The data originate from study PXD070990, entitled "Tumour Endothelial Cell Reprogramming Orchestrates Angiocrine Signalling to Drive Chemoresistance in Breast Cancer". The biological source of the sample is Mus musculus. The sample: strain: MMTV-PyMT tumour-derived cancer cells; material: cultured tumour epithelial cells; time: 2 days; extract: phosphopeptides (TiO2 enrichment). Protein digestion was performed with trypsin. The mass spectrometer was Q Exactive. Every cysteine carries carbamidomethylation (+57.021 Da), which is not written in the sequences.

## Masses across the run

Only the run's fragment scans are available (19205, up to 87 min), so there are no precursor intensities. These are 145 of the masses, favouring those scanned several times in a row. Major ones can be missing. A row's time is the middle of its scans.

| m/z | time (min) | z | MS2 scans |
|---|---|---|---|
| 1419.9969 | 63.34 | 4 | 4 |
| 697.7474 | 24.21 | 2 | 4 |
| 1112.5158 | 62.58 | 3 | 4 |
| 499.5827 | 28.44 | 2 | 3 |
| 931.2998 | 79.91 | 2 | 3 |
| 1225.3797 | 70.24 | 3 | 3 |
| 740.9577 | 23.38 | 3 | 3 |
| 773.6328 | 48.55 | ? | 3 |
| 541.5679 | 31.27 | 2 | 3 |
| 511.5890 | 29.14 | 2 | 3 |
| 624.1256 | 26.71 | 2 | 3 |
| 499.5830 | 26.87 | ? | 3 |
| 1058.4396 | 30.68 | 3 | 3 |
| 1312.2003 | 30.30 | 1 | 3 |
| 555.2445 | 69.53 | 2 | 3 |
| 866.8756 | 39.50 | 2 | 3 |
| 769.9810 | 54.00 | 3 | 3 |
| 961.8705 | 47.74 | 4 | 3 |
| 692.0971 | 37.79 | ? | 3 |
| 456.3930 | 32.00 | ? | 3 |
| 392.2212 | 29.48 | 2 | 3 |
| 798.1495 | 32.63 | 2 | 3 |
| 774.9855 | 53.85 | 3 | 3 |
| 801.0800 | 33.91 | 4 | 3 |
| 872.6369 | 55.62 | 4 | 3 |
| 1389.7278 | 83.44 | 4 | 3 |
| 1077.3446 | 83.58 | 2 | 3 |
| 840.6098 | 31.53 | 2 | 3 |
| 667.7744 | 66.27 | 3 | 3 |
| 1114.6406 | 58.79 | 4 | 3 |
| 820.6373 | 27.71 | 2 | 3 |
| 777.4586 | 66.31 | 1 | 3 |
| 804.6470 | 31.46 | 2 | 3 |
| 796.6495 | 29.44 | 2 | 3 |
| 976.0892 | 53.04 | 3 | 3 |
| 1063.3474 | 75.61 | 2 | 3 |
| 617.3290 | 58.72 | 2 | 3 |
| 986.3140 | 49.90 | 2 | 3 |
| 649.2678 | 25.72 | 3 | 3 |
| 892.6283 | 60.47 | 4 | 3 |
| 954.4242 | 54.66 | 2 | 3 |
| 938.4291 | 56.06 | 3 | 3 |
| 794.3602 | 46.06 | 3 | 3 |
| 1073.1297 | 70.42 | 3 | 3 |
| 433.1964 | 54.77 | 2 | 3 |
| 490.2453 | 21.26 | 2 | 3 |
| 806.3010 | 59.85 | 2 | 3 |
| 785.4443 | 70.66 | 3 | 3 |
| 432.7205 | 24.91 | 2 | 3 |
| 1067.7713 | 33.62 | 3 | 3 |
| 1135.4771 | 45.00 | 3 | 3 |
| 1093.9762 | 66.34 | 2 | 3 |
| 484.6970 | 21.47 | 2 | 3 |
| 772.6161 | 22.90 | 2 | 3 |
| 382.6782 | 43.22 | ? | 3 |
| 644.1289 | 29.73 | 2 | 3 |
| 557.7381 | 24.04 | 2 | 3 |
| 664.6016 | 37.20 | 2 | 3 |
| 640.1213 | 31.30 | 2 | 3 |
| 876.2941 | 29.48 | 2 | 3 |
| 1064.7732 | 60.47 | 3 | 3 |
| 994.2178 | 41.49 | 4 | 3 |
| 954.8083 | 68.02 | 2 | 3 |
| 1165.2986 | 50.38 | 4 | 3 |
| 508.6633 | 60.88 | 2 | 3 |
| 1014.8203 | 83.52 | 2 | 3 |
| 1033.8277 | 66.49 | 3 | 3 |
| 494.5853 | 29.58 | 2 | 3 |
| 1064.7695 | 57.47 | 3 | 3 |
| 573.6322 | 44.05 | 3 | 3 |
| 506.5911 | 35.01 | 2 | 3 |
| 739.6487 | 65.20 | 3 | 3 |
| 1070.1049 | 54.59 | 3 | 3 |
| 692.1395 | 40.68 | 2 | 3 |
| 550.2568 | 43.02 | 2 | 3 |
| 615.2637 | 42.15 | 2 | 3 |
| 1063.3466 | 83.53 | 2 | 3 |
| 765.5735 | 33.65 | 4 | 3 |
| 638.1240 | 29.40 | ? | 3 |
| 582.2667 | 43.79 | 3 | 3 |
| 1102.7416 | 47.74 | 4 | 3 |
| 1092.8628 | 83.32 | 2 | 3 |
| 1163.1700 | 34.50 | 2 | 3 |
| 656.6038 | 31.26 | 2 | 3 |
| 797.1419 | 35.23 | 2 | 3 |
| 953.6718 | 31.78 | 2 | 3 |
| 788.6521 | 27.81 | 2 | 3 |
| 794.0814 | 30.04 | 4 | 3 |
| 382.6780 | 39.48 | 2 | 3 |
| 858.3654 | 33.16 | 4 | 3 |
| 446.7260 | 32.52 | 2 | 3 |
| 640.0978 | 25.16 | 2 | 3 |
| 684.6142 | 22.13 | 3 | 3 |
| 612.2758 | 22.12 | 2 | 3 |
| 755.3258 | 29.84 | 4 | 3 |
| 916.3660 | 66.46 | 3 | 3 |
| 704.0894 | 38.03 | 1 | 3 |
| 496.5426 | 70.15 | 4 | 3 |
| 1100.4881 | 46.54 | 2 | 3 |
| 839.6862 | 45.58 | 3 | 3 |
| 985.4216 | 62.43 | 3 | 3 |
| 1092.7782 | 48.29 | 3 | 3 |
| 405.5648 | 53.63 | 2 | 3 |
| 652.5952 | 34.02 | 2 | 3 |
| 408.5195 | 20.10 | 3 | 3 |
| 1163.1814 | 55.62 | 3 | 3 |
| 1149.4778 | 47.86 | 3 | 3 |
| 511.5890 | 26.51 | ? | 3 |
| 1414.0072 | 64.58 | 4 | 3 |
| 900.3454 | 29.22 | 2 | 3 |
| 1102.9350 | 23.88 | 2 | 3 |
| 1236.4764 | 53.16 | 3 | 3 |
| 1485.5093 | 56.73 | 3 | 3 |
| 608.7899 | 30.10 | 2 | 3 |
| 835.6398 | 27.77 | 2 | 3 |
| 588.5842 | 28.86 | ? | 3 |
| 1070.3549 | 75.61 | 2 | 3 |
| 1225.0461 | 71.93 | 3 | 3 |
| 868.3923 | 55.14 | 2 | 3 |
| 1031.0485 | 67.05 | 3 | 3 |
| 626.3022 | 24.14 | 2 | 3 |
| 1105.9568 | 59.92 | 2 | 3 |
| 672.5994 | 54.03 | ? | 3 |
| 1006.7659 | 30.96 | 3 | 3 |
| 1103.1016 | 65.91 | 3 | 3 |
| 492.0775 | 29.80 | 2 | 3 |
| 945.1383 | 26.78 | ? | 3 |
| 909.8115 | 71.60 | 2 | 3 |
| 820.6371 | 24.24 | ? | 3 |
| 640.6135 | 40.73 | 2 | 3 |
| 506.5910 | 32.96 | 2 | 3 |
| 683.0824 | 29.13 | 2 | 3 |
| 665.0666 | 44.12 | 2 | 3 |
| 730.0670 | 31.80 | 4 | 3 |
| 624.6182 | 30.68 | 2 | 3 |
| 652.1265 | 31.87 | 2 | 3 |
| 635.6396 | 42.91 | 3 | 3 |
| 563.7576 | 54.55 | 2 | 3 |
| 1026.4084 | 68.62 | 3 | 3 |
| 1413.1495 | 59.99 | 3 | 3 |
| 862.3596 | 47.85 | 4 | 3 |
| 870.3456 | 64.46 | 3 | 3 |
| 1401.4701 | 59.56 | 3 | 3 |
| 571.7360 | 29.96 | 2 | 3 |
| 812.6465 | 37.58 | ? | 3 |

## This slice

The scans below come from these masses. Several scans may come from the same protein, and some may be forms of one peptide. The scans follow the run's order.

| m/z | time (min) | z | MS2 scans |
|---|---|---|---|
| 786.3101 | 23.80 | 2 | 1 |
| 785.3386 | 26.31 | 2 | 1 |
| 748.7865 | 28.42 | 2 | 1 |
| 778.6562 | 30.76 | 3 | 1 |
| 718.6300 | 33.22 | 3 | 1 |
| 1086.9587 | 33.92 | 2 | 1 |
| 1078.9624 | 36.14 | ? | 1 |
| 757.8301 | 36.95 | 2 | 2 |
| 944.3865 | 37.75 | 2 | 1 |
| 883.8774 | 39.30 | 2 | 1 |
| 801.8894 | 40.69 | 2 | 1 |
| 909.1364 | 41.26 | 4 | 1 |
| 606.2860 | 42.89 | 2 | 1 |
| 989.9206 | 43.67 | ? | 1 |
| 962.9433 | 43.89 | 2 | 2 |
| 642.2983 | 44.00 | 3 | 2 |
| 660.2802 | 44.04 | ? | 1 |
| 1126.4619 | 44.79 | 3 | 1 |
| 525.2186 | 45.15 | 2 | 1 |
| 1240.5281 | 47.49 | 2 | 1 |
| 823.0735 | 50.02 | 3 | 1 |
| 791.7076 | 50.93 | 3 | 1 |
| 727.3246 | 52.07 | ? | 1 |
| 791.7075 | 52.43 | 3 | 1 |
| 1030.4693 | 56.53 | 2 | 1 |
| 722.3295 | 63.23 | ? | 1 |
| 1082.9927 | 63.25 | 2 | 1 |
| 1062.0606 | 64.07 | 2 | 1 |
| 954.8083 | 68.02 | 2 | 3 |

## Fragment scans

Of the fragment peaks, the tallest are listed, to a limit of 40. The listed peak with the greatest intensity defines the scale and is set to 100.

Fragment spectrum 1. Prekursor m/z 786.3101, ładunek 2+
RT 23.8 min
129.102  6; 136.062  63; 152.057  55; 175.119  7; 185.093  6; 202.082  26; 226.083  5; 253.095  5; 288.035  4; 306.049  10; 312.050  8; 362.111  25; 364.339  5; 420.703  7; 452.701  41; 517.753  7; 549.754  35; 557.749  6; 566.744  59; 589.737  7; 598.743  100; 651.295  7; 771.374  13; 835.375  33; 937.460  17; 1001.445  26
Likeliest peptide: NSSSPPS(+79.97)PSSM(+15.99)NQR - very high, 98%
Marked peaks:
175.119,y1+
185.093,int. SP
202.082,b2+
362.111,int. PPS(+79.97)
452.701,y8-H3PO4++
549.754,y10-H3PO4++
566.744,y10-CH4SO++
589.737,y10-H2O++
598.743,y10++
651.295,y5+
771.374,y7-CH4SO+
835.375,y7+
1001.445,y9-H3PO4+

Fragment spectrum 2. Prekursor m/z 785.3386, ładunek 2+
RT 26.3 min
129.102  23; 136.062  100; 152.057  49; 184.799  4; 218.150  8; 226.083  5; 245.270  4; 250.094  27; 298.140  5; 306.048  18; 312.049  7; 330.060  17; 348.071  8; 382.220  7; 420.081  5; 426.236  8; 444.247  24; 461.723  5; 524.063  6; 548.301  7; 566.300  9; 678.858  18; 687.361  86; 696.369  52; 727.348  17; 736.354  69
Likeliest peptide: unknown

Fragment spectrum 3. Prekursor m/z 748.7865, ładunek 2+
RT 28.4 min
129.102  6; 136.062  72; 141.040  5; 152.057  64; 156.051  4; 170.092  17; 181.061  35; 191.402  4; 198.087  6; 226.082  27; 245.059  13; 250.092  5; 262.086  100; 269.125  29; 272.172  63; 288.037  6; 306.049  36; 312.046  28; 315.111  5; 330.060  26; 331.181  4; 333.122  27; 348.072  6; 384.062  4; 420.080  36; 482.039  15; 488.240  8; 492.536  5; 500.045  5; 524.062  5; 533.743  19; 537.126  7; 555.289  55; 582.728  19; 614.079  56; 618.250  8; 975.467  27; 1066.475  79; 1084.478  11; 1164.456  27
Likeliest peptide: NM(+15.99)APGAGCS(+79.97)PGEPR - high, 90%
Marked peaks:
198.087,b2-CH4SO+
245.059,b2-NH3+
262.086,b2+
269.125,b3-CH4SO+
272.172,y2+
315.111,b3-H2O+
333.122,b3+
533.743,y11-H3PO4++
555.289,y5+
582.728,y11++
618.250,y12++
1066.475,y11-H3PO4+
1164.456,y11+

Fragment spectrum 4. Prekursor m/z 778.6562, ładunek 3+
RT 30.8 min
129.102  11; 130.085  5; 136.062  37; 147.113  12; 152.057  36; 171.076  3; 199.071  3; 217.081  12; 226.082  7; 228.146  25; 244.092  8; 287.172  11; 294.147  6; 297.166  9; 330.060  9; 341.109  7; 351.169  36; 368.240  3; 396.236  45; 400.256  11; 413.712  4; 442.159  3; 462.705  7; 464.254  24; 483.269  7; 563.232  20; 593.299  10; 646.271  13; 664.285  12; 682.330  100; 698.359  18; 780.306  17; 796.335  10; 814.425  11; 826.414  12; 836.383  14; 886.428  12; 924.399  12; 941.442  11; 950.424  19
Likeliest peptide: RAS(+79.97)VSTNQDTDENDQELGM(+15.99)K - very high, 98%
Marked peaks:
129.102,y1-H2O+
130.085,y1-NH3+
147.113,y1+
199.071,int. DT-H2O
217.081,int. DT
228.146,b2+
244.092,int. QD
287.172,y3-CH4SO+
294.147,y2+
297.166,b3-H3PO4+
351.169,y3+
396.236,b4-H3PO4+
400.256,y4-CH4SO+
413.712,b8-H3PO4++
462.705,b8++
464.254,y4+
483.269,b5-H3PO4+
563.232,b5-H2O+
593.299,y5+
664.285,b6-H2O+
698.359,b7-H3PO4+
796.335,b7+
826.414,b8-H3PO4+
836.383,y7+
886.428,y8-CH4SO+
924.399,b8+
941.442,b9-H3PO4+
950.424,y8+

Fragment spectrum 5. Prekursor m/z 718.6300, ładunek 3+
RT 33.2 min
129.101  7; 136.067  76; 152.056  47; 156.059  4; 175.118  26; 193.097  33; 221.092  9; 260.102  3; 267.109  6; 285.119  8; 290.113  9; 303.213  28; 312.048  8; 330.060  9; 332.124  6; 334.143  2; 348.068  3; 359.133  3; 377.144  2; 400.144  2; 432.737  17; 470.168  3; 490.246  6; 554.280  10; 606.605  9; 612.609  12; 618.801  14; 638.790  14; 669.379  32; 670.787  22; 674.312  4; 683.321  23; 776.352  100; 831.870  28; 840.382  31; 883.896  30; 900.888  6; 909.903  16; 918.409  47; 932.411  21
Likeliest peptide: GYS(+79.97)SQDAEEQDREFEKR - high, 95%
Marked peaks:
175.118,y1+
193.097,a2+
221.092,b2+
290.113,b3-H3PO4+
303.213,y2+
377.144,b4-H3PO4+
432.737,y6++
490.246,y7++
554.280,y8++
618.801,y9++
674.312,y10-H2O++
683.321,y10++
776.352,y12++
831.870,y13-NH3++
840.382,y13++
883.896,y14++
918.409,y15-H3PO4++

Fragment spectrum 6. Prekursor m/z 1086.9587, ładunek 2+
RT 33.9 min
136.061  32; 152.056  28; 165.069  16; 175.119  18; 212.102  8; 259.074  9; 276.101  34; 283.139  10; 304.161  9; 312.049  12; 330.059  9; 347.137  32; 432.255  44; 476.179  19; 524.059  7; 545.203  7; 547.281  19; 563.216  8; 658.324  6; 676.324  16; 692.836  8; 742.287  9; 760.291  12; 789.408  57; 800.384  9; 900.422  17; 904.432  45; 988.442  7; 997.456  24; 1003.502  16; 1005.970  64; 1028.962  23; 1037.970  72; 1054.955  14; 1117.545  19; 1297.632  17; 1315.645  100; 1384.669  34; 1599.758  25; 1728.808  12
Likeliest peptide: M(+15.99)QAESQS(+79.97)PTNVDLEDKER - very high, 99%
Marked peaks:
175.119,y1+
212.102,b2-CH4SO+
259.074,b2-NH3+
276.101,b2+
283.139,b3-CH4SO+
304.161,y2+
347.137,b3+
432.255,y3+
476.179,b4+
545.203,b5-H2O+
547.281,y4+
563.216,b5+
658.324,y11++
676.324,y5+
692.836,y12-H3PO4++
760.291,b7-H3PO4+
789.408,y6+
800.384,y14-H3PO4++
900.422,y16-H3PO4++
904.432,y7+
1003.502,y8+
1037.970,p-H3PO4++
1054.955,p-CH4SO++
1117.545,y9+
1297.632,y11-H2O+
1315.645,y11+
1384.669,y12-H3PO4+
1599.758,y14-H3PO4+
1728.808,y15-H3PO4+

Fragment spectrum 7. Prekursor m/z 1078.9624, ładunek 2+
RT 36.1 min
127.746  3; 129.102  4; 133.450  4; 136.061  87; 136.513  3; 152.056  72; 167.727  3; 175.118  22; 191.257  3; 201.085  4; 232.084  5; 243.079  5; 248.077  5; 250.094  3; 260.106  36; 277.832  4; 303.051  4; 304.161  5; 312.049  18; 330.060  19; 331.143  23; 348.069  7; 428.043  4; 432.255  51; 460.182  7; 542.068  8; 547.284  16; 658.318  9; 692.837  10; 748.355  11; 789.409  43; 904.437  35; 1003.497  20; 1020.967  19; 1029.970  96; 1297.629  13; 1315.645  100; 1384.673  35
Compared with scan 6, this peptide measures about 15.99 Da lighter. Shared peaks include that scan's y1+, y2+, y3+, y4+, y6+, y7+, y8+ and y11+. Shifted by that mass: scan 6's b2+ to 260.106, b3+ to 331.143, b4+ to 460.182.
Likeliest peptide: MQAESQS(+79.97)PTNVDLEDKER - very high, 99%
Marked peaks:
175.118,y1+
201.085,int. AE
243.079,b2-NH3+
260.106,b2+
304.161,y2+
331.143,b3+
432.255,y3+
460.182,b4+
547.284,y4+
692.837,y12-H3PO4++
789.409,y6+
904.437,y7+
1003.497,y8+
1029.970,p-H3PO4++
1297.629,y11-H2O+
1315.645,y11+
1384.673,y12-H3PO4+

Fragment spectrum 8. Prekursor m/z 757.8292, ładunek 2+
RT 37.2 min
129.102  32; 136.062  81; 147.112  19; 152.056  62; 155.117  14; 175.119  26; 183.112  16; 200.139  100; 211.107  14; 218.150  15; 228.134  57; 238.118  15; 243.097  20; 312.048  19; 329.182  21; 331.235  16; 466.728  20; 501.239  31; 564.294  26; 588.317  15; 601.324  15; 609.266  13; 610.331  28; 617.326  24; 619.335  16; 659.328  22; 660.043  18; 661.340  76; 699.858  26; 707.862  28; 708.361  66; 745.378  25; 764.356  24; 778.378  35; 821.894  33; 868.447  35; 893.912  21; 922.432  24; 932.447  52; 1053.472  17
Likeliest peptide: NLTSS(+79.97)PAM(+15.99)NGDLAK - high, 90%; alternatively NLTS(+79.97)SPAM(+15.99)NGDLAK - very low, 10%
Positional isomers that this scan does not fully resolve.
Marked peaks for the leading candidate:
129.102,y1-H2O+
147.112,y1+
200.139,a2+
211.107,b2-NH3+
218.150,y2+
228.134,b2+
329.182,b3+
331.235,y3+
466.728,y9++
501.239,y10-H3PO4++
617.326,y6+
764.356,y7+
868.447,y9-CH4SO+
932.447,y9+

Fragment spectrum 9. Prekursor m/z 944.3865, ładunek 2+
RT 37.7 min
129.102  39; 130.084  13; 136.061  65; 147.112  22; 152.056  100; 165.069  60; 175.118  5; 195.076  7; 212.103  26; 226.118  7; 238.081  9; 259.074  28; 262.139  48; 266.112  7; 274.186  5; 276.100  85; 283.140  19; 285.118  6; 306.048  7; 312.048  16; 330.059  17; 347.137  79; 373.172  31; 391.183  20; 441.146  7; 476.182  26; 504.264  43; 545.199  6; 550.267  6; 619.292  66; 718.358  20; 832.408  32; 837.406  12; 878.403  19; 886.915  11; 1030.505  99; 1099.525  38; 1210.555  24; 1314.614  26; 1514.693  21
Compared with scan 6, the neutral mass is about 285.14 Da lighter. The peaks in common include scan 6's b2+, b3+ and b4+. Moved by the same mass: that scan's y3+ to 147.112 (y1+ here), y4+ to 262.139 (y2+ here), y5+ to 391.183 (y3+ here), y6+ to 504.264 (y4+ here), y7+ to 619.292 (y5+ here).
Likeliest peptide: M(+15.99)QAESQS(+79.97)PTNVDLEDK - very high, 98%
Marked peaks:
129.102,y1-H2O+
130.084,y1-NH3+
147.112,y1+
212.103,b2-CH4SO+
259.074,b2-NH3+
262.139,y2+
276.100,b2+
283.140,b3-CH4SO+
347.137,b3+
373.172,y3-H2O+
391.183,y3+
476.182,b4+
504.264,y4+
545.199,b5-H2O+
550.267,y10-H3PO4++
619.292,y5+
718.358,y6+
832.408,y7+
1030.505,y9+
1099.525,y10-H3PO4+
1314.614,y12-H3PO4+
1514.693,y14-H3PO4+

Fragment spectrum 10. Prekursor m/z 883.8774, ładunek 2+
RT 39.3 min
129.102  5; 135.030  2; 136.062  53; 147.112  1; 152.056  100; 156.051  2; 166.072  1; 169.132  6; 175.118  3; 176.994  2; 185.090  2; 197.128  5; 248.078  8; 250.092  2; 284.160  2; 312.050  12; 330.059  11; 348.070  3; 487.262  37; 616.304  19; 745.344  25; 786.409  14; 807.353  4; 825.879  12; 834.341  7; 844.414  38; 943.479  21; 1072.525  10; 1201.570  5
Likeliest peptide: VPSS(+79.97)DEEVVEEPQSR - high, 90%; alternatively VPS(+79.97)SDEEVVEEPQSR - very low, 5%
Positional isomers that this scan does not fully resolve.
Marked peaks for the leading candidate:
169.132,a2+
175.118,y1+
185.090,int. PS
197.128,b2+
284.160,b3+
487.262,y4+
616.304,y5+
745.344,y6+
834.341,y14++
844.414,y7+
943.479,y8+
1072.525,y9+
1201.570,y10+

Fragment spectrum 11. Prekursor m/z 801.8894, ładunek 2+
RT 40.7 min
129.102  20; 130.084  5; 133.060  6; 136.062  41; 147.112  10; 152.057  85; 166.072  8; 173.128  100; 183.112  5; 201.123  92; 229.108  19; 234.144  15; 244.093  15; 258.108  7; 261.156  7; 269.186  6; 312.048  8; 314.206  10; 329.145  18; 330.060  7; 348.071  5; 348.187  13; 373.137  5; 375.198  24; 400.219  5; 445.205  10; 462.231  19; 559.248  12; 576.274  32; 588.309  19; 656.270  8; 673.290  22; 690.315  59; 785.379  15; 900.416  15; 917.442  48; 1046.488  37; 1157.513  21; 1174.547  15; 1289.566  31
Likeliest peptide: SLLDQENLNNNNSK - very high, 99%
Marked peaks:
129.102,y1-H2O+
130.084,y1-NH3+
147.112,y1+
173.128,a2+
183.112,b2-H2O+
201.123,b2+
234.144,y2+
244.093,int. DQ
258.108,int. QE
314.206,b3+
348.187,y3+
373.137,int. DQE
445.205,y4-NH3+
462.231,y4+
559.248,y5-NH3+
576.274,y5+
673.290,y6-NH3+
690.315,y6+
900.416,y8-NH3+
917.442,y8+
1046.488,y9+
1157.513,y10-NH3+
1174.547,y10+
1289.566,y11+

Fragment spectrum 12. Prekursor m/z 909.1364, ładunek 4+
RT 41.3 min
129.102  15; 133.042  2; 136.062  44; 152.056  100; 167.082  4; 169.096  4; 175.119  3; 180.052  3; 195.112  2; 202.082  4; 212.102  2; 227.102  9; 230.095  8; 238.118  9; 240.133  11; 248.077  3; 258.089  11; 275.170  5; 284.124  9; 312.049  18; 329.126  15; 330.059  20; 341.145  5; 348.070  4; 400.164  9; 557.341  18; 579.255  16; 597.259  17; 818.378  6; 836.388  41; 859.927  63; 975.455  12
Likeliest peptide: GGPEGGAAPAAPCAAGSGPADTEM(+15.99)EEVFDHGS(+79.97)PGKQK - low, 50%; alternatively GGPEGGAAPAAPCAAGS(+79.97)GPADTEM(+15.99)EEVFDHGSPGKQK - very low, 5%
Positional isomers that this scan does not fully resolve.
Marked peaks for the leading candidate:
129.102,y1-H2O+
133.042,imm. C(cam)
202.082,int. GSG
212.102,b3+
240.133,int. AAP
275.170,y2+
284.124,int. GPE
329.126,int. APC
341.145,b4+
400.164,int. AAPC
557.341,y5+
579.255,b8-H2O+
597.259,b8+
818.378,b11-H2O+
836.388,b11+

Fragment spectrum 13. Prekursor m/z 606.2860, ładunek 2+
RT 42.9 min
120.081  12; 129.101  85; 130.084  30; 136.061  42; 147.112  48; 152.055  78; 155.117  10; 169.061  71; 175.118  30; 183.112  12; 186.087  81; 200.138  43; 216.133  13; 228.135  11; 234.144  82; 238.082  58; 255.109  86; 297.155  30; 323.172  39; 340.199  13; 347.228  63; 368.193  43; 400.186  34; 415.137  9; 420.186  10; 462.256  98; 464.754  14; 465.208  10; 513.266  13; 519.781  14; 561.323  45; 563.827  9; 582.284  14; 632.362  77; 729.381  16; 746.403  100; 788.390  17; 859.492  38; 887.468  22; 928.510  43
Likeliest peptide: GQS(+79.97)LNAVDISK - very high, 99%
Marked peaks:
129.101,y1-H2O+
130.084,y1-NH3+
147.112,y1+
169.061,b2-NH3+
186.087,b2+
200.138,int. LN-CO
216.133,y2-H2O+
228.135,int. LN
234.144,y2+
255.109,b3-H3PO4+
347.228,y3+
368.193,b4-H3PO4+
462.256,y4+
464.754,y9-H3PO4++
561.323,y5+
632.362,y6+
729.381,y7-NH3+
746.403,y7+
859.492,y8+
928.510,y9-H3PO4+

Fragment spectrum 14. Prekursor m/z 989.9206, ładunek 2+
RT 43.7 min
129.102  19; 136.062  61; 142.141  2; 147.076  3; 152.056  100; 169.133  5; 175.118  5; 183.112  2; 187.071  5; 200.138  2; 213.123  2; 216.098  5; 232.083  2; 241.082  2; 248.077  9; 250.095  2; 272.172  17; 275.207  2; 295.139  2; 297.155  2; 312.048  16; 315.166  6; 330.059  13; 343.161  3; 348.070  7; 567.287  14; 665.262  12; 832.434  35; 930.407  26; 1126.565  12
Likeliest peptide: GEGVS(+79.97)QVGPGTPPAPES(+79.97)PR - moderate, 80%; alternatively GEGVSQVGPGT(+79.97)PPAPES(+79.97)PR - very low, 10%
Positional isomers that this scan does not fully resolve.
Marked peaks for the leading candidate:
175.118,y1+
187.071,b2+
216.098,a3+
272.172,y2+
315.166,a4+
343.161,b4+
567.287,y5-H3PO4+
665.262,y5+
832.434,y8-H3PO4+
930.407,y8+

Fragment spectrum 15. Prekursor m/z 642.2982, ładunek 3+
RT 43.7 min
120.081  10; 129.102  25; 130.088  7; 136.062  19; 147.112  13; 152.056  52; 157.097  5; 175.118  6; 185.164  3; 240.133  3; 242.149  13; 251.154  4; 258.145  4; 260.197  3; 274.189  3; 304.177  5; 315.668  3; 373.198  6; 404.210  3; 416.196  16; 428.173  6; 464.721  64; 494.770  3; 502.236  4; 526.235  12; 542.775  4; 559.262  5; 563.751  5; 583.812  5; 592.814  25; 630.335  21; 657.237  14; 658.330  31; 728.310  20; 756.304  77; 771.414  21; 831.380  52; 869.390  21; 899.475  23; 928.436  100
Likeliest peptide: RFS(+79.97)EGVLQPPSQDQEK - very high, 99%
Marked peaks:
120.081,imm. F
129.102,y1-H2O+
130.088,y1-NH3+
147.112,y1+
157.097,int. GV
242.149,int. LQ
258.145,y2-H2O+
304.177,b2+
373.198,b3-H3PO4+
404.210,y3+
416.196,y7++
428.173,int. PSQD
464.721,y8++
502.236,b4-H3PO4+
559.262,b5-H3PO4+
657.237,b5+
658.330,b6-H3PO4+
728.310,a6+
756.304,b6+
771.414,b7-H3PO4+
831.380,y7+
869.390,b7+
899.475,b8-H3PO4+
928.436,y8+

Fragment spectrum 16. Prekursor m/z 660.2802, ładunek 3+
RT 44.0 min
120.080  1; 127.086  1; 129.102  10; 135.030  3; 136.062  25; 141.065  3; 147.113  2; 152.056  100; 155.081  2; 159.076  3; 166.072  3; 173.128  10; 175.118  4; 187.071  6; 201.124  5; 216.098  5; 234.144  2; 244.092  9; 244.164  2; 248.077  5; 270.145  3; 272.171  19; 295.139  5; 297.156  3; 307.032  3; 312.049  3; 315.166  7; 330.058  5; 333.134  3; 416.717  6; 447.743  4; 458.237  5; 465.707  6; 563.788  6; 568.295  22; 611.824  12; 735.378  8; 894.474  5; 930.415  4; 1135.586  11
Likeliest peptide: GEGVSQVGPGT(+79.97)PPAPES(+79.97)PR - low, 50%; alternatively GEGVS(+79.97)QVGPGTPPAPES(+79.97)PR - low, 40%
Positional isomers that this scan does not fully resolve.
Marked peaks for the leading candidate:
159.076,a2+
175.118,y1+
187.071,b2+
216.098,a3+
244.092,b3+
272.171,y2+
297.156,int. VSQ-H2O
315.166,int. VSQ
333.134,y5++
416.717,y8-H3PO4++
465.707,y8++
735.378,y7-H3PO4+
930.415,y8+

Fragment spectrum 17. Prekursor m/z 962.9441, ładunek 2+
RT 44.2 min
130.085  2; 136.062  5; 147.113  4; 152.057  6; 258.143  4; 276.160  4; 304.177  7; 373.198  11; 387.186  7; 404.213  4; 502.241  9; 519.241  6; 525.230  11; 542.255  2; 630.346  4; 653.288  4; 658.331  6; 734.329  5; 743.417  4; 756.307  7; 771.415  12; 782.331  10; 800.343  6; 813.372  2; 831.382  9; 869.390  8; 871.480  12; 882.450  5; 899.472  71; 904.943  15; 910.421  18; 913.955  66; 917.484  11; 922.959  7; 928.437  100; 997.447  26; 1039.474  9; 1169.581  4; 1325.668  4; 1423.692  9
The same neutral mass as scan 15, at another charge and at about the same time. Shared peaks include scan 15's b2+, b6+, b7+, y1+, y3+, y7+ and y8+.
Likeliest peptide: RFS(+79.97)EGVLQPPSQDQEK - very high, 99%
Marked peaks:
130.085,y1-NH3+
147.113,y1+
258.143,y2-H2O+
304.177,b2+
373.198,b3-H3PO4+
387.186,y3-NH3+
404.213,y3+
502.241,b4-H3PO4+
519.241,y4+
525.230,int. PPSQD
653.288,int. PPSQDQ
658.331,b6-H3PO4+
734.329,y6+
756.307,b6+
771.415,b7-H3PO4+
813.372,y7-H2O+
831.382,y7+
869.390,b7+
899.472,b8-H3PO4+
910.421,y8-H2O+
913.955,p-H3PO4++
928.437,y8+
997.447,b8+
1039.474,y9-NH3+
1169.581,y10+
1325.668,y12+
1423.692,b13-H3PO4+

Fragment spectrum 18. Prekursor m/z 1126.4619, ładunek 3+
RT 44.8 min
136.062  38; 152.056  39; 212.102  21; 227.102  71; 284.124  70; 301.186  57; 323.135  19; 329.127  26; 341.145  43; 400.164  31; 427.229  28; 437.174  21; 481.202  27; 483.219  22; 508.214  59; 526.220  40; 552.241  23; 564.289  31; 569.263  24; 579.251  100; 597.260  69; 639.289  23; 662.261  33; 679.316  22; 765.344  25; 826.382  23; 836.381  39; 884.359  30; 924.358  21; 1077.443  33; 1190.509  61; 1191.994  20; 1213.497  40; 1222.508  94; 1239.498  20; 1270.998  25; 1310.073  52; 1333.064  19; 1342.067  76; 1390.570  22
Likeliest peptide: GGPEGGAAPAAPCAAGSGPADTEM(+15.99)EEVFDHGS(+79.97)PGK - high, 90%
Marked peaks:
212.102,b3+
227.102,int. PE
284.124,int. GPE
301.186,y3+
323.135,b4-H2O+
329.127,int. APC
341.145,b4+
400.164,int. AAPC
427.229,y5-H3PO4+
437.174,b6-H2O+
483.219,int. PEGGAA
508.214,b7-H2O+
526.220,b7+
564.289,y6-H3PO4+
569.263,a8+
579.251,b8-H2O+
597.260,b8+
662.261,y6+
679.316,y7-H3PO4+
765.344,b10+
826.382,y8-H3PO4+
836.381,b11+
924.358,y8+
1222.508,y24-H3PO4++
1342.067,y27-H3PO4++

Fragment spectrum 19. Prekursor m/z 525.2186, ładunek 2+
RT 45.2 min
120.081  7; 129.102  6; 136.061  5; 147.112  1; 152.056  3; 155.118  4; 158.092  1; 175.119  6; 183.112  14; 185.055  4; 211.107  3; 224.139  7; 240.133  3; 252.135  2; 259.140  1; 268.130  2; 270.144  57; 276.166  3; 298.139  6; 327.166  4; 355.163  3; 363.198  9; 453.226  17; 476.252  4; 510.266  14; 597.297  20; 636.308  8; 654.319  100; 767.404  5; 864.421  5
Likeliest peptide: DS(+79.97)LGSFSTR - very high, 99%
Marked peaks:
120.081,imm. F
158.092,y1-NH3+
175.119,y1+
185.055,b2-H3PO4+
259.140,y2-NH3+
276.166,y2+
298.139,b3-H3PO4+
355.163,b4-H3PO4+
363.198,y3+
510.266,y4+
597.297,y5+
636.308,y6-H2O+
654.319,y6+
767.404,y7+

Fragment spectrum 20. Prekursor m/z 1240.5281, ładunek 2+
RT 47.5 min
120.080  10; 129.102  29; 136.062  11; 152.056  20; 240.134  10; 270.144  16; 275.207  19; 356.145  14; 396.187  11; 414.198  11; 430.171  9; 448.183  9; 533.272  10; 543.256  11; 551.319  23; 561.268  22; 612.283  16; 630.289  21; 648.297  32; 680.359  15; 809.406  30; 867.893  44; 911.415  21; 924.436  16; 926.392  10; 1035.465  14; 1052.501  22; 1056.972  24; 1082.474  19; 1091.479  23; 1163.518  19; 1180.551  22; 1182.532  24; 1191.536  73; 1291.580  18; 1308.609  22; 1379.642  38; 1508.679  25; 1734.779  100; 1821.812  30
Likeliest peptide: SLS(+79.97)SGFSPEEAQQQDEEFEKK - high, 95%
Marked peaks:
120.080,imm. F
129.102,y1-H2O+
270.144,b3-H3PO4+
275.207,y2+
356.145,int. PEE
414.198,b5-H3PO4+
551.319,y4+
561.268,b6-H3PO4+
648.297,b7-H3PO4+
680.359,y5+
809.406,y6+
867.893,y14++
911.415,y15++
924.436,y7+
1035.465,y8-NH3+
1052.501,y8+
1056.972,y18++
1091.479,y19-H3PO4++
1163.518,y9-NH3+
1180.551,y9+
1191.536,p-H3PO4++
1291.580,y10-NH3+
1308.609,y10+
1379.642,y11+
1508.679,y12+
1734.779,y14+
1821.812,y15+

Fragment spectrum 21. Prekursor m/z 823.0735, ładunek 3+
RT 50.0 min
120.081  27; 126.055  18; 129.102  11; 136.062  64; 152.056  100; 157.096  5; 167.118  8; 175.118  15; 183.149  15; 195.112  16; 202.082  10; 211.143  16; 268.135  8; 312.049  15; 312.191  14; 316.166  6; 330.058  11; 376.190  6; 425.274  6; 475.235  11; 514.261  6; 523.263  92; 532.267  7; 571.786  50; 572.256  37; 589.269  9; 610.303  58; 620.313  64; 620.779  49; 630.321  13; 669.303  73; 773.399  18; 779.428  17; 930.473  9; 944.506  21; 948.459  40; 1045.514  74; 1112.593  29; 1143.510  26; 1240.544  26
Likeliest peptide: IPITPTSSFVSPPPPTAS(+79.97)PHSNR - high, 85%; alternatively IPITPTSSFVSPPPPT(+79.97)ASPHSNR - very low, 5%
Positional isomers that this scan does not fully resolve.
Marked peaks for the leading candidate:
120.081,imm. F
167.118,int. PP-CO
175.118,y1+
183.149,a2+
195.112,int. PP
202.082,int. SN
211.143,b2+
312.191,int. PIT
376.190,y3+
425.274,b4+
523.263,y10-H3PO4++
571.786,y11-H3PO4++
572.256,y10++
610.303,y5+
620.313,y12-H3PO4++
620.779,y11++
669.303,y12++
779.428,b8-H2O+
944.506,b9+
948.459,y9-H3PO4+
1045.514,y10-H3PO4+
1112.593,b11-H2O+
1240.544,y11+

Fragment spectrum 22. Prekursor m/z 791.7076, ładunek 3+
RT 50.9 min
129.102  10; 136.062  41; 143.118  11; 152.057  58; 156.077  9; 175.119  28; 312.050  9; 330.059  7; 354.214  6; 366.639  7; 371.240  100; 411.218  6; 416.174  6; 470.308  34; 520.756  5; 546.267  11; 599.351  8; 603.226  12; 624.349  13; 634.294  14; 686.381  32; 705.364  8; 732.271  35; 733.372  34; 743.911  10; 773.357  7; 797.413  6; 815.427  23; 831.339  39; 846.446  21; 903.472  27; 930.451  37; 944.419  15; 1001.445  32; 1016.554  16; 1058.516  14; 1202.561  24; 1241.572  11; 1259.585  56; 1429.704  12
Likeliest peptide: HS(+79.97)LGQEVIGIGGSQDESEVPVR - very high, 99%
Marked peaks:
175.119,y1+
354.214,y3-NH3+
366.639,b6++
371.240,y3+
416.174,b7++
470.308,y4+
520.756,y9-H2O++
599.351,y5+
603.226,b5+
634.294,b6-H3PO4+
686.381,y6+
732.271,b6+
797.413,y7-H2O+
815.427,y7+
831.339,b7+
846.446,b8-H3PO4+
903.472,b9-H3PO4+
930.451,y8+
944.419,b8+
1001.445,b9+
1016.554,b10-H3PO4+
1058.516,y9+
1202.561,y11+
1241.572,y12-H2O+
1259.585,y12+
1429.704,y14+

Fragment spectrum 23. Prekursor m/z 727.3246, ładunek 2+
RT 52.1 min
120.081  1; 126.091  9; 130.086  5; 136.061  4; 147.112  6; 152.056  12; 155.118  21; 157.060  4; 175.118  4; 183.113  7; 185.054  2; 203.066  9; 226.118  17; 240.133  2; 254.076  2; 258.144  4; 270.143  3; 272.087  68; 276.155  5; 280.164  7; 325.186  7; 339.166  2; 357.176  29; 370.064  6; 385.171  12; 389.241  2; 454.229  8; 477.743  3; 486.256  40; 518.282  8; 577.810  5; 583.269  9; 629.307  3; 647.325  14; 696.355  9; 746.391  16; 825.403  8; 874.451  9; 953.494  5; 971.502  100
Likeliest peptide: SDS(+79.97)LPQVEELEK - high, 95%
Marked peaks:
130.086,y1-NH3+
147.112,y1+
185.054,b2-H2O+
203.066,b2+
226.118,int. PQ
258.144,y2-H2O+
272.087,b3-H3PO4+
276.155,y2+
325.186,int. PQV
339.166,int. QVE-H2O
357.176,int. QVE
370.064,b3+
385.171,b4-H3PO4+
389.241,y3+
454.229,int. PQVE
477.743,y8-NH3++
486.256,y8++
518.282,y4+
583.269,int. PQVEE
629.307,y5-H2O+
647.325,y5+
696.355,int. PQVEEL
746.391,y6+
874.451,y7+
953.494,y8-H2O+
971.502,y8+

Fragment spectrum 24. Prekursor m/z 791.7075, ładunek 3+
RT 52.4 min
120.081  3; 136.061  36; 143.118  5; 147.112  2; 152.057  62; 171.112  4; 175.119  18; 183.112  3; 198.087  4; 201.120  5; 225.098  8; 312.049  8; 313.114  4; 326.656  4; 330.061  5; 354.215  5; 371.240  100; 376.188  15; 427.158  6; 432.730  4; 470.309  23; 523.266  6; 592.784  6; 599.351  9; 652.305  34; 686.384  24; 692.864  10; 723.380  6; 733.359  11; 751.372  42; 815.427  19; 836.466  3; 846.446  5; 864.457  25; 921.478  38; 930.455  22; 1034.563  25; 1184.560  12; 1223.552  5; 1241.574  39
The same precursor as scan 22. A modification may sit on another residue here, which would move the fragments between the two sites. Shared peaks include that scan's y1+, y3+, y4+, y5+, y6+, y7+ and y8+.
Likeliest peptide: HSLGQEVIGIGGS(+79.97)QDESEVPVR - very high, 99%
Marked peaks:
143.118,int. LG-CO
171.112,int. LG
175.119,y1+
225.098,b2+
326.656,b6++
354.215,y3-NH3+
371.240,y3+
376.188,b7++
432.730,b8++
470.309,y4+
523.266,b5+
592.784,y11-H3PO4++
599.351,y5+
652.305,b6+
686.384,y6+
723.380,a7+
733.359,b7-H2O+
751.372,b7+
815.427,y7+
836.466,a8+
846.446,b8-H2O+
864.457,b8+
921.478,b9+
930.455,y8+
1034.563,b10+
1184.560,y11-H3PO4+
1241.574,y12-H3PO4+

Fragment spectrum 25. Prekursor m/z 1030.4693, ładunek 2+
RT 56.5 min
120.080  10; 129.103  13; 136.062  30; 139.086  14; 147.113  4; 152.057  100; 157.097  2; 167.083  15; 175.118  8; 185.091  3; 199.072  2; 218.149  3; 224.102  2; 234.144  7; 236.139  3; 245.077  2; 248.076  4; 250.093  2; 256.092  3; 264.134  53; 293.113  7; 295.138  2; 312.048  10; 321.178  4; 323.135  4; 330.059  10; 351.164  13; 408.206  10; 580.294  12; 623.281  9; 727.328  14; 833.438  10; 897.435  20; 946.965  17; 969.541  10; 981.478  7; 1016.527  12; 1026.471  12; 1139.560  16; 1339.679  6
Likeliest peptide: S(+79.97)PPSGSQSLLEGIM(+15.99)TASSSK - high, 90%
Marked peaks:
129.103,y1-H2O+
147.113,y1+
157.097,int. PS-CO
167.083,b2-H3PO4+
185.091,int. PS
234.144,y2+
264.134,b3-H3PO4+
321.178,y3+
351.164,b4-H3PO4+
408.206,y4+
580.294,y6+
623.281,b7-H3PO4+
727.328,y7+
833.438,y9-CH4SO+
897.435,y9+
946.965,y19++
981.478,p-H3PO4++
1026.471,y10+
1139.560,y11+
1339.679,y13+

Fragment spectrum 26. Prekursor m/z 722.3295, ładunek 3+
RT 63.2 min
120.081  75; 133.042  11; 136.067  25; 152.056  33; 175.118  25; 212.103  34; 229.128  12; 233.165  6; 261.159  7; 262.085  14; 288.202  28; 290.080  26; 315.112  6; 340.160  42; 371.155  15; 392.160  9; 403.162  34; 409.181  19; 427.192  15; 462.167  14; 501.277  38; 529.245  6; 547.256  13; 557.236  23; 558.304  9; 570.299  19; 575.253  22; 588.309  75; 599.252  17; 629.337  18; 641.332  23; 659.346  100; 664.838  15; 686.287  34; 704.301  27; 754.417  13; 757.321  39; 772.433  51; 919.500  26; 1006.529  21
Likeliest peptide: ATCELFPNQSFLASGSS(+79.97)IR - moderate, 75%; alternatively ATCELFPNQSFLASGS(+79.97)SIR - very low, 25%
Positional isomers that this scan does not fully resolve.
Marked peaks for the leading candidate:
120.081,imm. F
133.042,imm. C(cam)
175.118,y1+
212.103,int. PN
233.165,int. LF-CO
261.159,int. LF
262.085,int. TC
288.202,y2+
290.080,int. CE
315.112,b3-H2O+
340.160,int. PNQ
403.162,int. CEL
427.192,y8-NH3++
462.167,b4+
501.277,y5-H3PO4+
547.256,a5+
557.236,b5-H2O+
575.253,b5+
588.309,y6-H3PO4+
599.252,y5+
659.346,y7-H3PO4+
686.287,y6+
704.301,b6-H2O+
757.321,y7+
772.433,y8-H3PO4+
919.500,y9-H3PO4+
1006.529,y10-H3PO4+

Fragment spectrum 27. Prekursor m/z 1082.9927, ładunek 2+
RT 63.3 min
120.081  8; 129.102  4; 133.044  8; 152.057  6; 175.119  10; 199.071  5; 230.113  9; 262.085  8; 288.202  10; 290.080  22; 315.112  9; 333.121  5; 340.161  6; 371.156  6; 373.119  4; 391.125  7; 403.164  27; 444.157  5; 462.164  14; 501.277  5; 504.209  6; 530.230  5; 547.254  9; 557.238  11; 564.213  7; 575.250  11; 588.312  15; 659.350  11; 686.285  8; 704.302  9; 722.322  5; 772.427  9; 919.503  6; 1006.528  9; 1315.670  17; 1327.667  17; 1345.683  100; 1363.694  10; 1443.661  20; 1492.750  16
Likeliest peptide: ATCELFPNQSFLASGSS(+79.97)IR - low, 55%; alternatively ATCELFPNQSFLASGS(+79.97)SIR - very low, 35%
Positional isomers that this scan does not fully resolve.
Marked peaks for the leading candidate:
120.081,imm. F
133.044,imm. C(cam)
175.119,y1+
262.085,int. TC
288.202,y2+
290.080,int. CE
315.112,b3-H2O+
333.121,b3+
340.161,int. PNQ
373.119,int. TCE-H2O
391.125,int. TCE
403.164,int. CEL
444.157,b4-H2O+
462.164,b4+
501.277,y5-H3PO4+
504.209,int. TCEL
547.254,a5+
557.238,b5-H2O+
575.250,b5+
588.312,y6-H3PO4+
659.350,y7-H3PO4+
686.285,y6+
704.302,b6-H2O+
722.322,b6+
772.427,y8-H3PO4+
919.503,y9-H3PO4+
1006.528,y10-H3PO4+
1345.683,y13-H3PO4+
1443.661,y13+
1492.750,y14-H3PO4+

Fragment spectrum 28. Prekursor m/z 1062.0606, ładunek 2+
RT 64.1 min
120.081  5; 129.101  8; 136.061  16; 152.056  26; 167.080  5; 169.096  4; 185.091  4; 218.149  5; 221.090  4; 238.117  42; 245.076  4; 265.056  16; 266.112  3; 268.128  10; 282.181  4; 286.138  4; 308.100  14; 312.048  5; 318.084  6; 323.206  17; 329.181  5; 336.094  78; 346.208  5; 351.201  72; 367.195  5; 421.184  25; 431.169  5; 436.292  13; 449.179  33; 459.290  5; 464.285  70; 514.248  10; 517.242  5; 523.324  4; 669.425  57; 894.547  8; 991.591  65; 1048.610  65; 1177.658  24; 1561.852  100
Likeliest peptide: S(+79.97)PALLPSTVEGPPGAPLLQAK - very high, 99%
Marked peaks:
129.101,y1-H2O+
167.080,b2-H3PO4+
169.096,int. PA
185.091,int. PS
218.149,y2+
238.117,b3-H3PO4+
265.056,b2+
268.128,int. PST-H2O
282.181,int. PAL
286.138,int. PST
308.100,a3+
318.084,b3-H2O+
329.181,y3-NH3+
336.094,b3+
346.208,y3+
351.201,b4-H3PO4+
421.184,a4+
431.169,b4-H2O+
449.179,b4+
459.290,y4+
464.285,b5-H3PO4+
514.248,int. PSTVE
523.324,int. PLLQA
669.425,y6+
894.547,y9+
991.591,y10+
1048.610,y11+
1177.658,y12+
1561.852,y16+

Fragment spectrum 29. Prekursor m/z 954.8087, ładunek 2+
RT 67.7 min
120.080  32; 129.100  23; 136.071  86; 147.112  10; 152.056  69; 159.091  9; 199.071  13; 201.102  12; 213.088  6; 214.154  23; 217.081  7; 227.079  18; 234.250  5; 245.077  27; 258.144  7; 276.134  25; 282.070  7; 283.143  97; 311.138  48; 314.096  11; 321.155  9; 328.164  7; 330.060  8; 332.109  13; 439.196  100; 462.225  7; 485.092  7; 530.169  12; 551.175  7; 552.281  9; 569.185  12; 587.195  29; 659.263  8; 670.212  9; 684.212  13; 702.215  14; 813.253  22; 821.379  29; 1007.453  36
Likeliest peptide: YFQIS(+79.97)QDEDGSES(+79.97)ED - low, 45%; alternatively YFQISQDEDGS(+79.97)ES(+79.97)ED - very low, 30%; alternatively YFQIS(+79.97)QDEDGS(+79.97)ESED - very low, 10%
Positional isomers that this scan does not fully resolve.
Marked peaks for the leading candidate:
120.080,imm. F
245.077,y2-H2O+
283.143,a2+
311.138,b2+
332.109,y3-H3PO4+
439.196,b3+
552.281,b4+

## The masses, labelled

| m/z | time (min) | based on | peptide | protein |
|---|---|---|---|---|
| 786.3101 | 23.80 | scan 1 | NSSSPPS(+79.97)PSSM(+15.99)NQR | Irf2bp2 |
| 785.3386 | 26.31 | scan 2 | unknown | - |
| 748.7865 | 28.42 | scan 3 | NM(+15.99)APGAGCS(+79.97)PGEPR | Tnks1bp1 |
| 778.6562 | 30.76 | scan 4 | RAS(+79.97)VSTNQDTDENDQELGM(+15.99)K | Tnks1bp1 |
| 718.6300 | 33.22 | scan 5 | GYS(+79.97)SQDAEEQDREFEKR | Tnks1bp1 |
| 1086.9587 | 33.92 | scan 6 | M(+15.99)QAESQS(+79.97)PTNVDLEDKER | Tnks1bp1 |
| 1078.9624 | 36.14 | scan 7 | MQAESQS(+79.97)PTNVDLEDKER | Tnks1bp1 |
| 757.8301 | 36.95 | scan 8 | NLTSS(+79.97)PAM(+15.99)NGDLAK (site uncertain) | Tnks1bp1 |
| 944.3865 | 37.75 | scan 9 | M(+15.99)QAESQS(+79.97)PTNVDLEDK | Tnks1bp1 |
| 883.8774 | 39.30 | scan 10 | VPSS(+79.97)DEEVVEEPQSR (site uncertain) | Tnks1bp1 |
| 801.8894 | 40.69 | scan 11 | SLLDQENLNNNNSK | Ssh1 |
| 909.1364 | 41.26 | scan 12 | GGPEGGAAPAAPCAAGSGPADTEM(+15.99)EEVFDHGS(+79.97)PGKQK (uncertain) | Smarca5, if the peptide is right |
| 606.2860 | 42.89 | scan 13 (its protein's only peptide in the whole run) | GQS(+79.97)LNAVDISK | Farp2 (rests on one peptide) |
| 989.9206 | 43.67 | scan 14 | GEGVS(+79.97)QVGPGTPPAPES(+79.97)PR (site uncertain) | Tnks1bp1 |
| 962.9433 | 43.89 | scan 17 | RFS(+79.97)EGVLQPPSQDQEK | Tnks1bp1 |
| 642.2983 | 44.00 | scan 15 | RFS(+79.97)EGVLQPPSQDQEK | Tnks1bp1 |
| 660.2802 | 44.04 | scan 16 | GEGVSQVGPGT(+79.97)PPAPES(+79.97)PR (site uncertain) | Tnks1bp1 |
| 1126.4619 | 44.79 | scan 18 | GGPEGGAAPAAPCAAGSGPADTEM(+15.99)EEVFDHGS(+79.97)PGK | Smarca5 |
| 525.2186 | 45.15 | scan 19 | DS(+79.97)LGSFSTR | Tnks1bp1 |
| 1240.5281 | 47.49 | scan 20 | SLS(+79.97)SGFSPEEAQQQDEEFEKK | Tnks1bp1 |
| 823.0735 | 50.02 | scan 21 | IPITPTSSFVSPPPPTAS(+79.97)PHSNR (site uncertain) | Irf2bp2 |
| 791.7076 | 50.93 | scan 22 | HS(+79.97)LGQEVIGIGGSQDESEVPVR | Tnks1bp1 |
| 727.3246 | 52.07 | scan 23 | SDS(+79.97)LPQVEELEK | Ssh1 |
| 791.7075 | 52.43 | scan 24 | HSLGQEVIGIGGS(+79.97)QDESEVPVR | Tnks1bp1 |
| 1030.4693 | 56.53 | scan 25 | S(+79.97)PPSGSQSLLEGIM(+15.99)TASSSK | Tnks1bp1 |
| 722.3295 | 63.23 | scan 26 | ATCELFPNQSFLASGSS(+79.97)IR (site uncertain) | Septin10 |
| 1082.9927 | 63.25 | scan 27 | ATCELFPNQSFLASGSS(+79.97)IR (site uncertain) | Septin10 |
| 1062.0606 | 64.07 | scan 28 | S(+79.97)PALLPSTVEGPPGAPLLQAK | Tnks1bp1 |
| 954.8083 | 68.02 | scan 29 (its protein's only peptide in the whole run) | YFQIS(+79.97)QDEDGSES(+79.97)ED (site uncertain) | Rpl22l1 (rests on one peptide) |

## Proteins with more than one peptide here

- Scans 1 and 21: 2 peptides of Interferon regulatory factor 2-binding protein 2 (Irf2bp2, E9Q1P8). These scans cover residues 372-394 and 437-450 of its 570 residues.
- Scans 3, 4, 5, 6, 7, 8, 9, 10, 14, 15, 16, 17, 19, 20, 22, 24, 25 and 28: 14 peptides of 182 kDa tankyrase-1-binding protein (Tnks1bp1, P58871). These scans cover residues 243-256, 427-442, 523-541, 568-588, 795-816, 865-873, 885-904, 909-925, 974-994, 1057-1074, 1282-1295, 1437-1456 and 1609-1623 of its 1720 residues.
- Scans 11 and 23: 2 peptides of Protein phosphatase Slingshot homolog 1 (Ssh1, Q76I79). These scans cover residues 583-594 and 613-626 of its 1042 residues.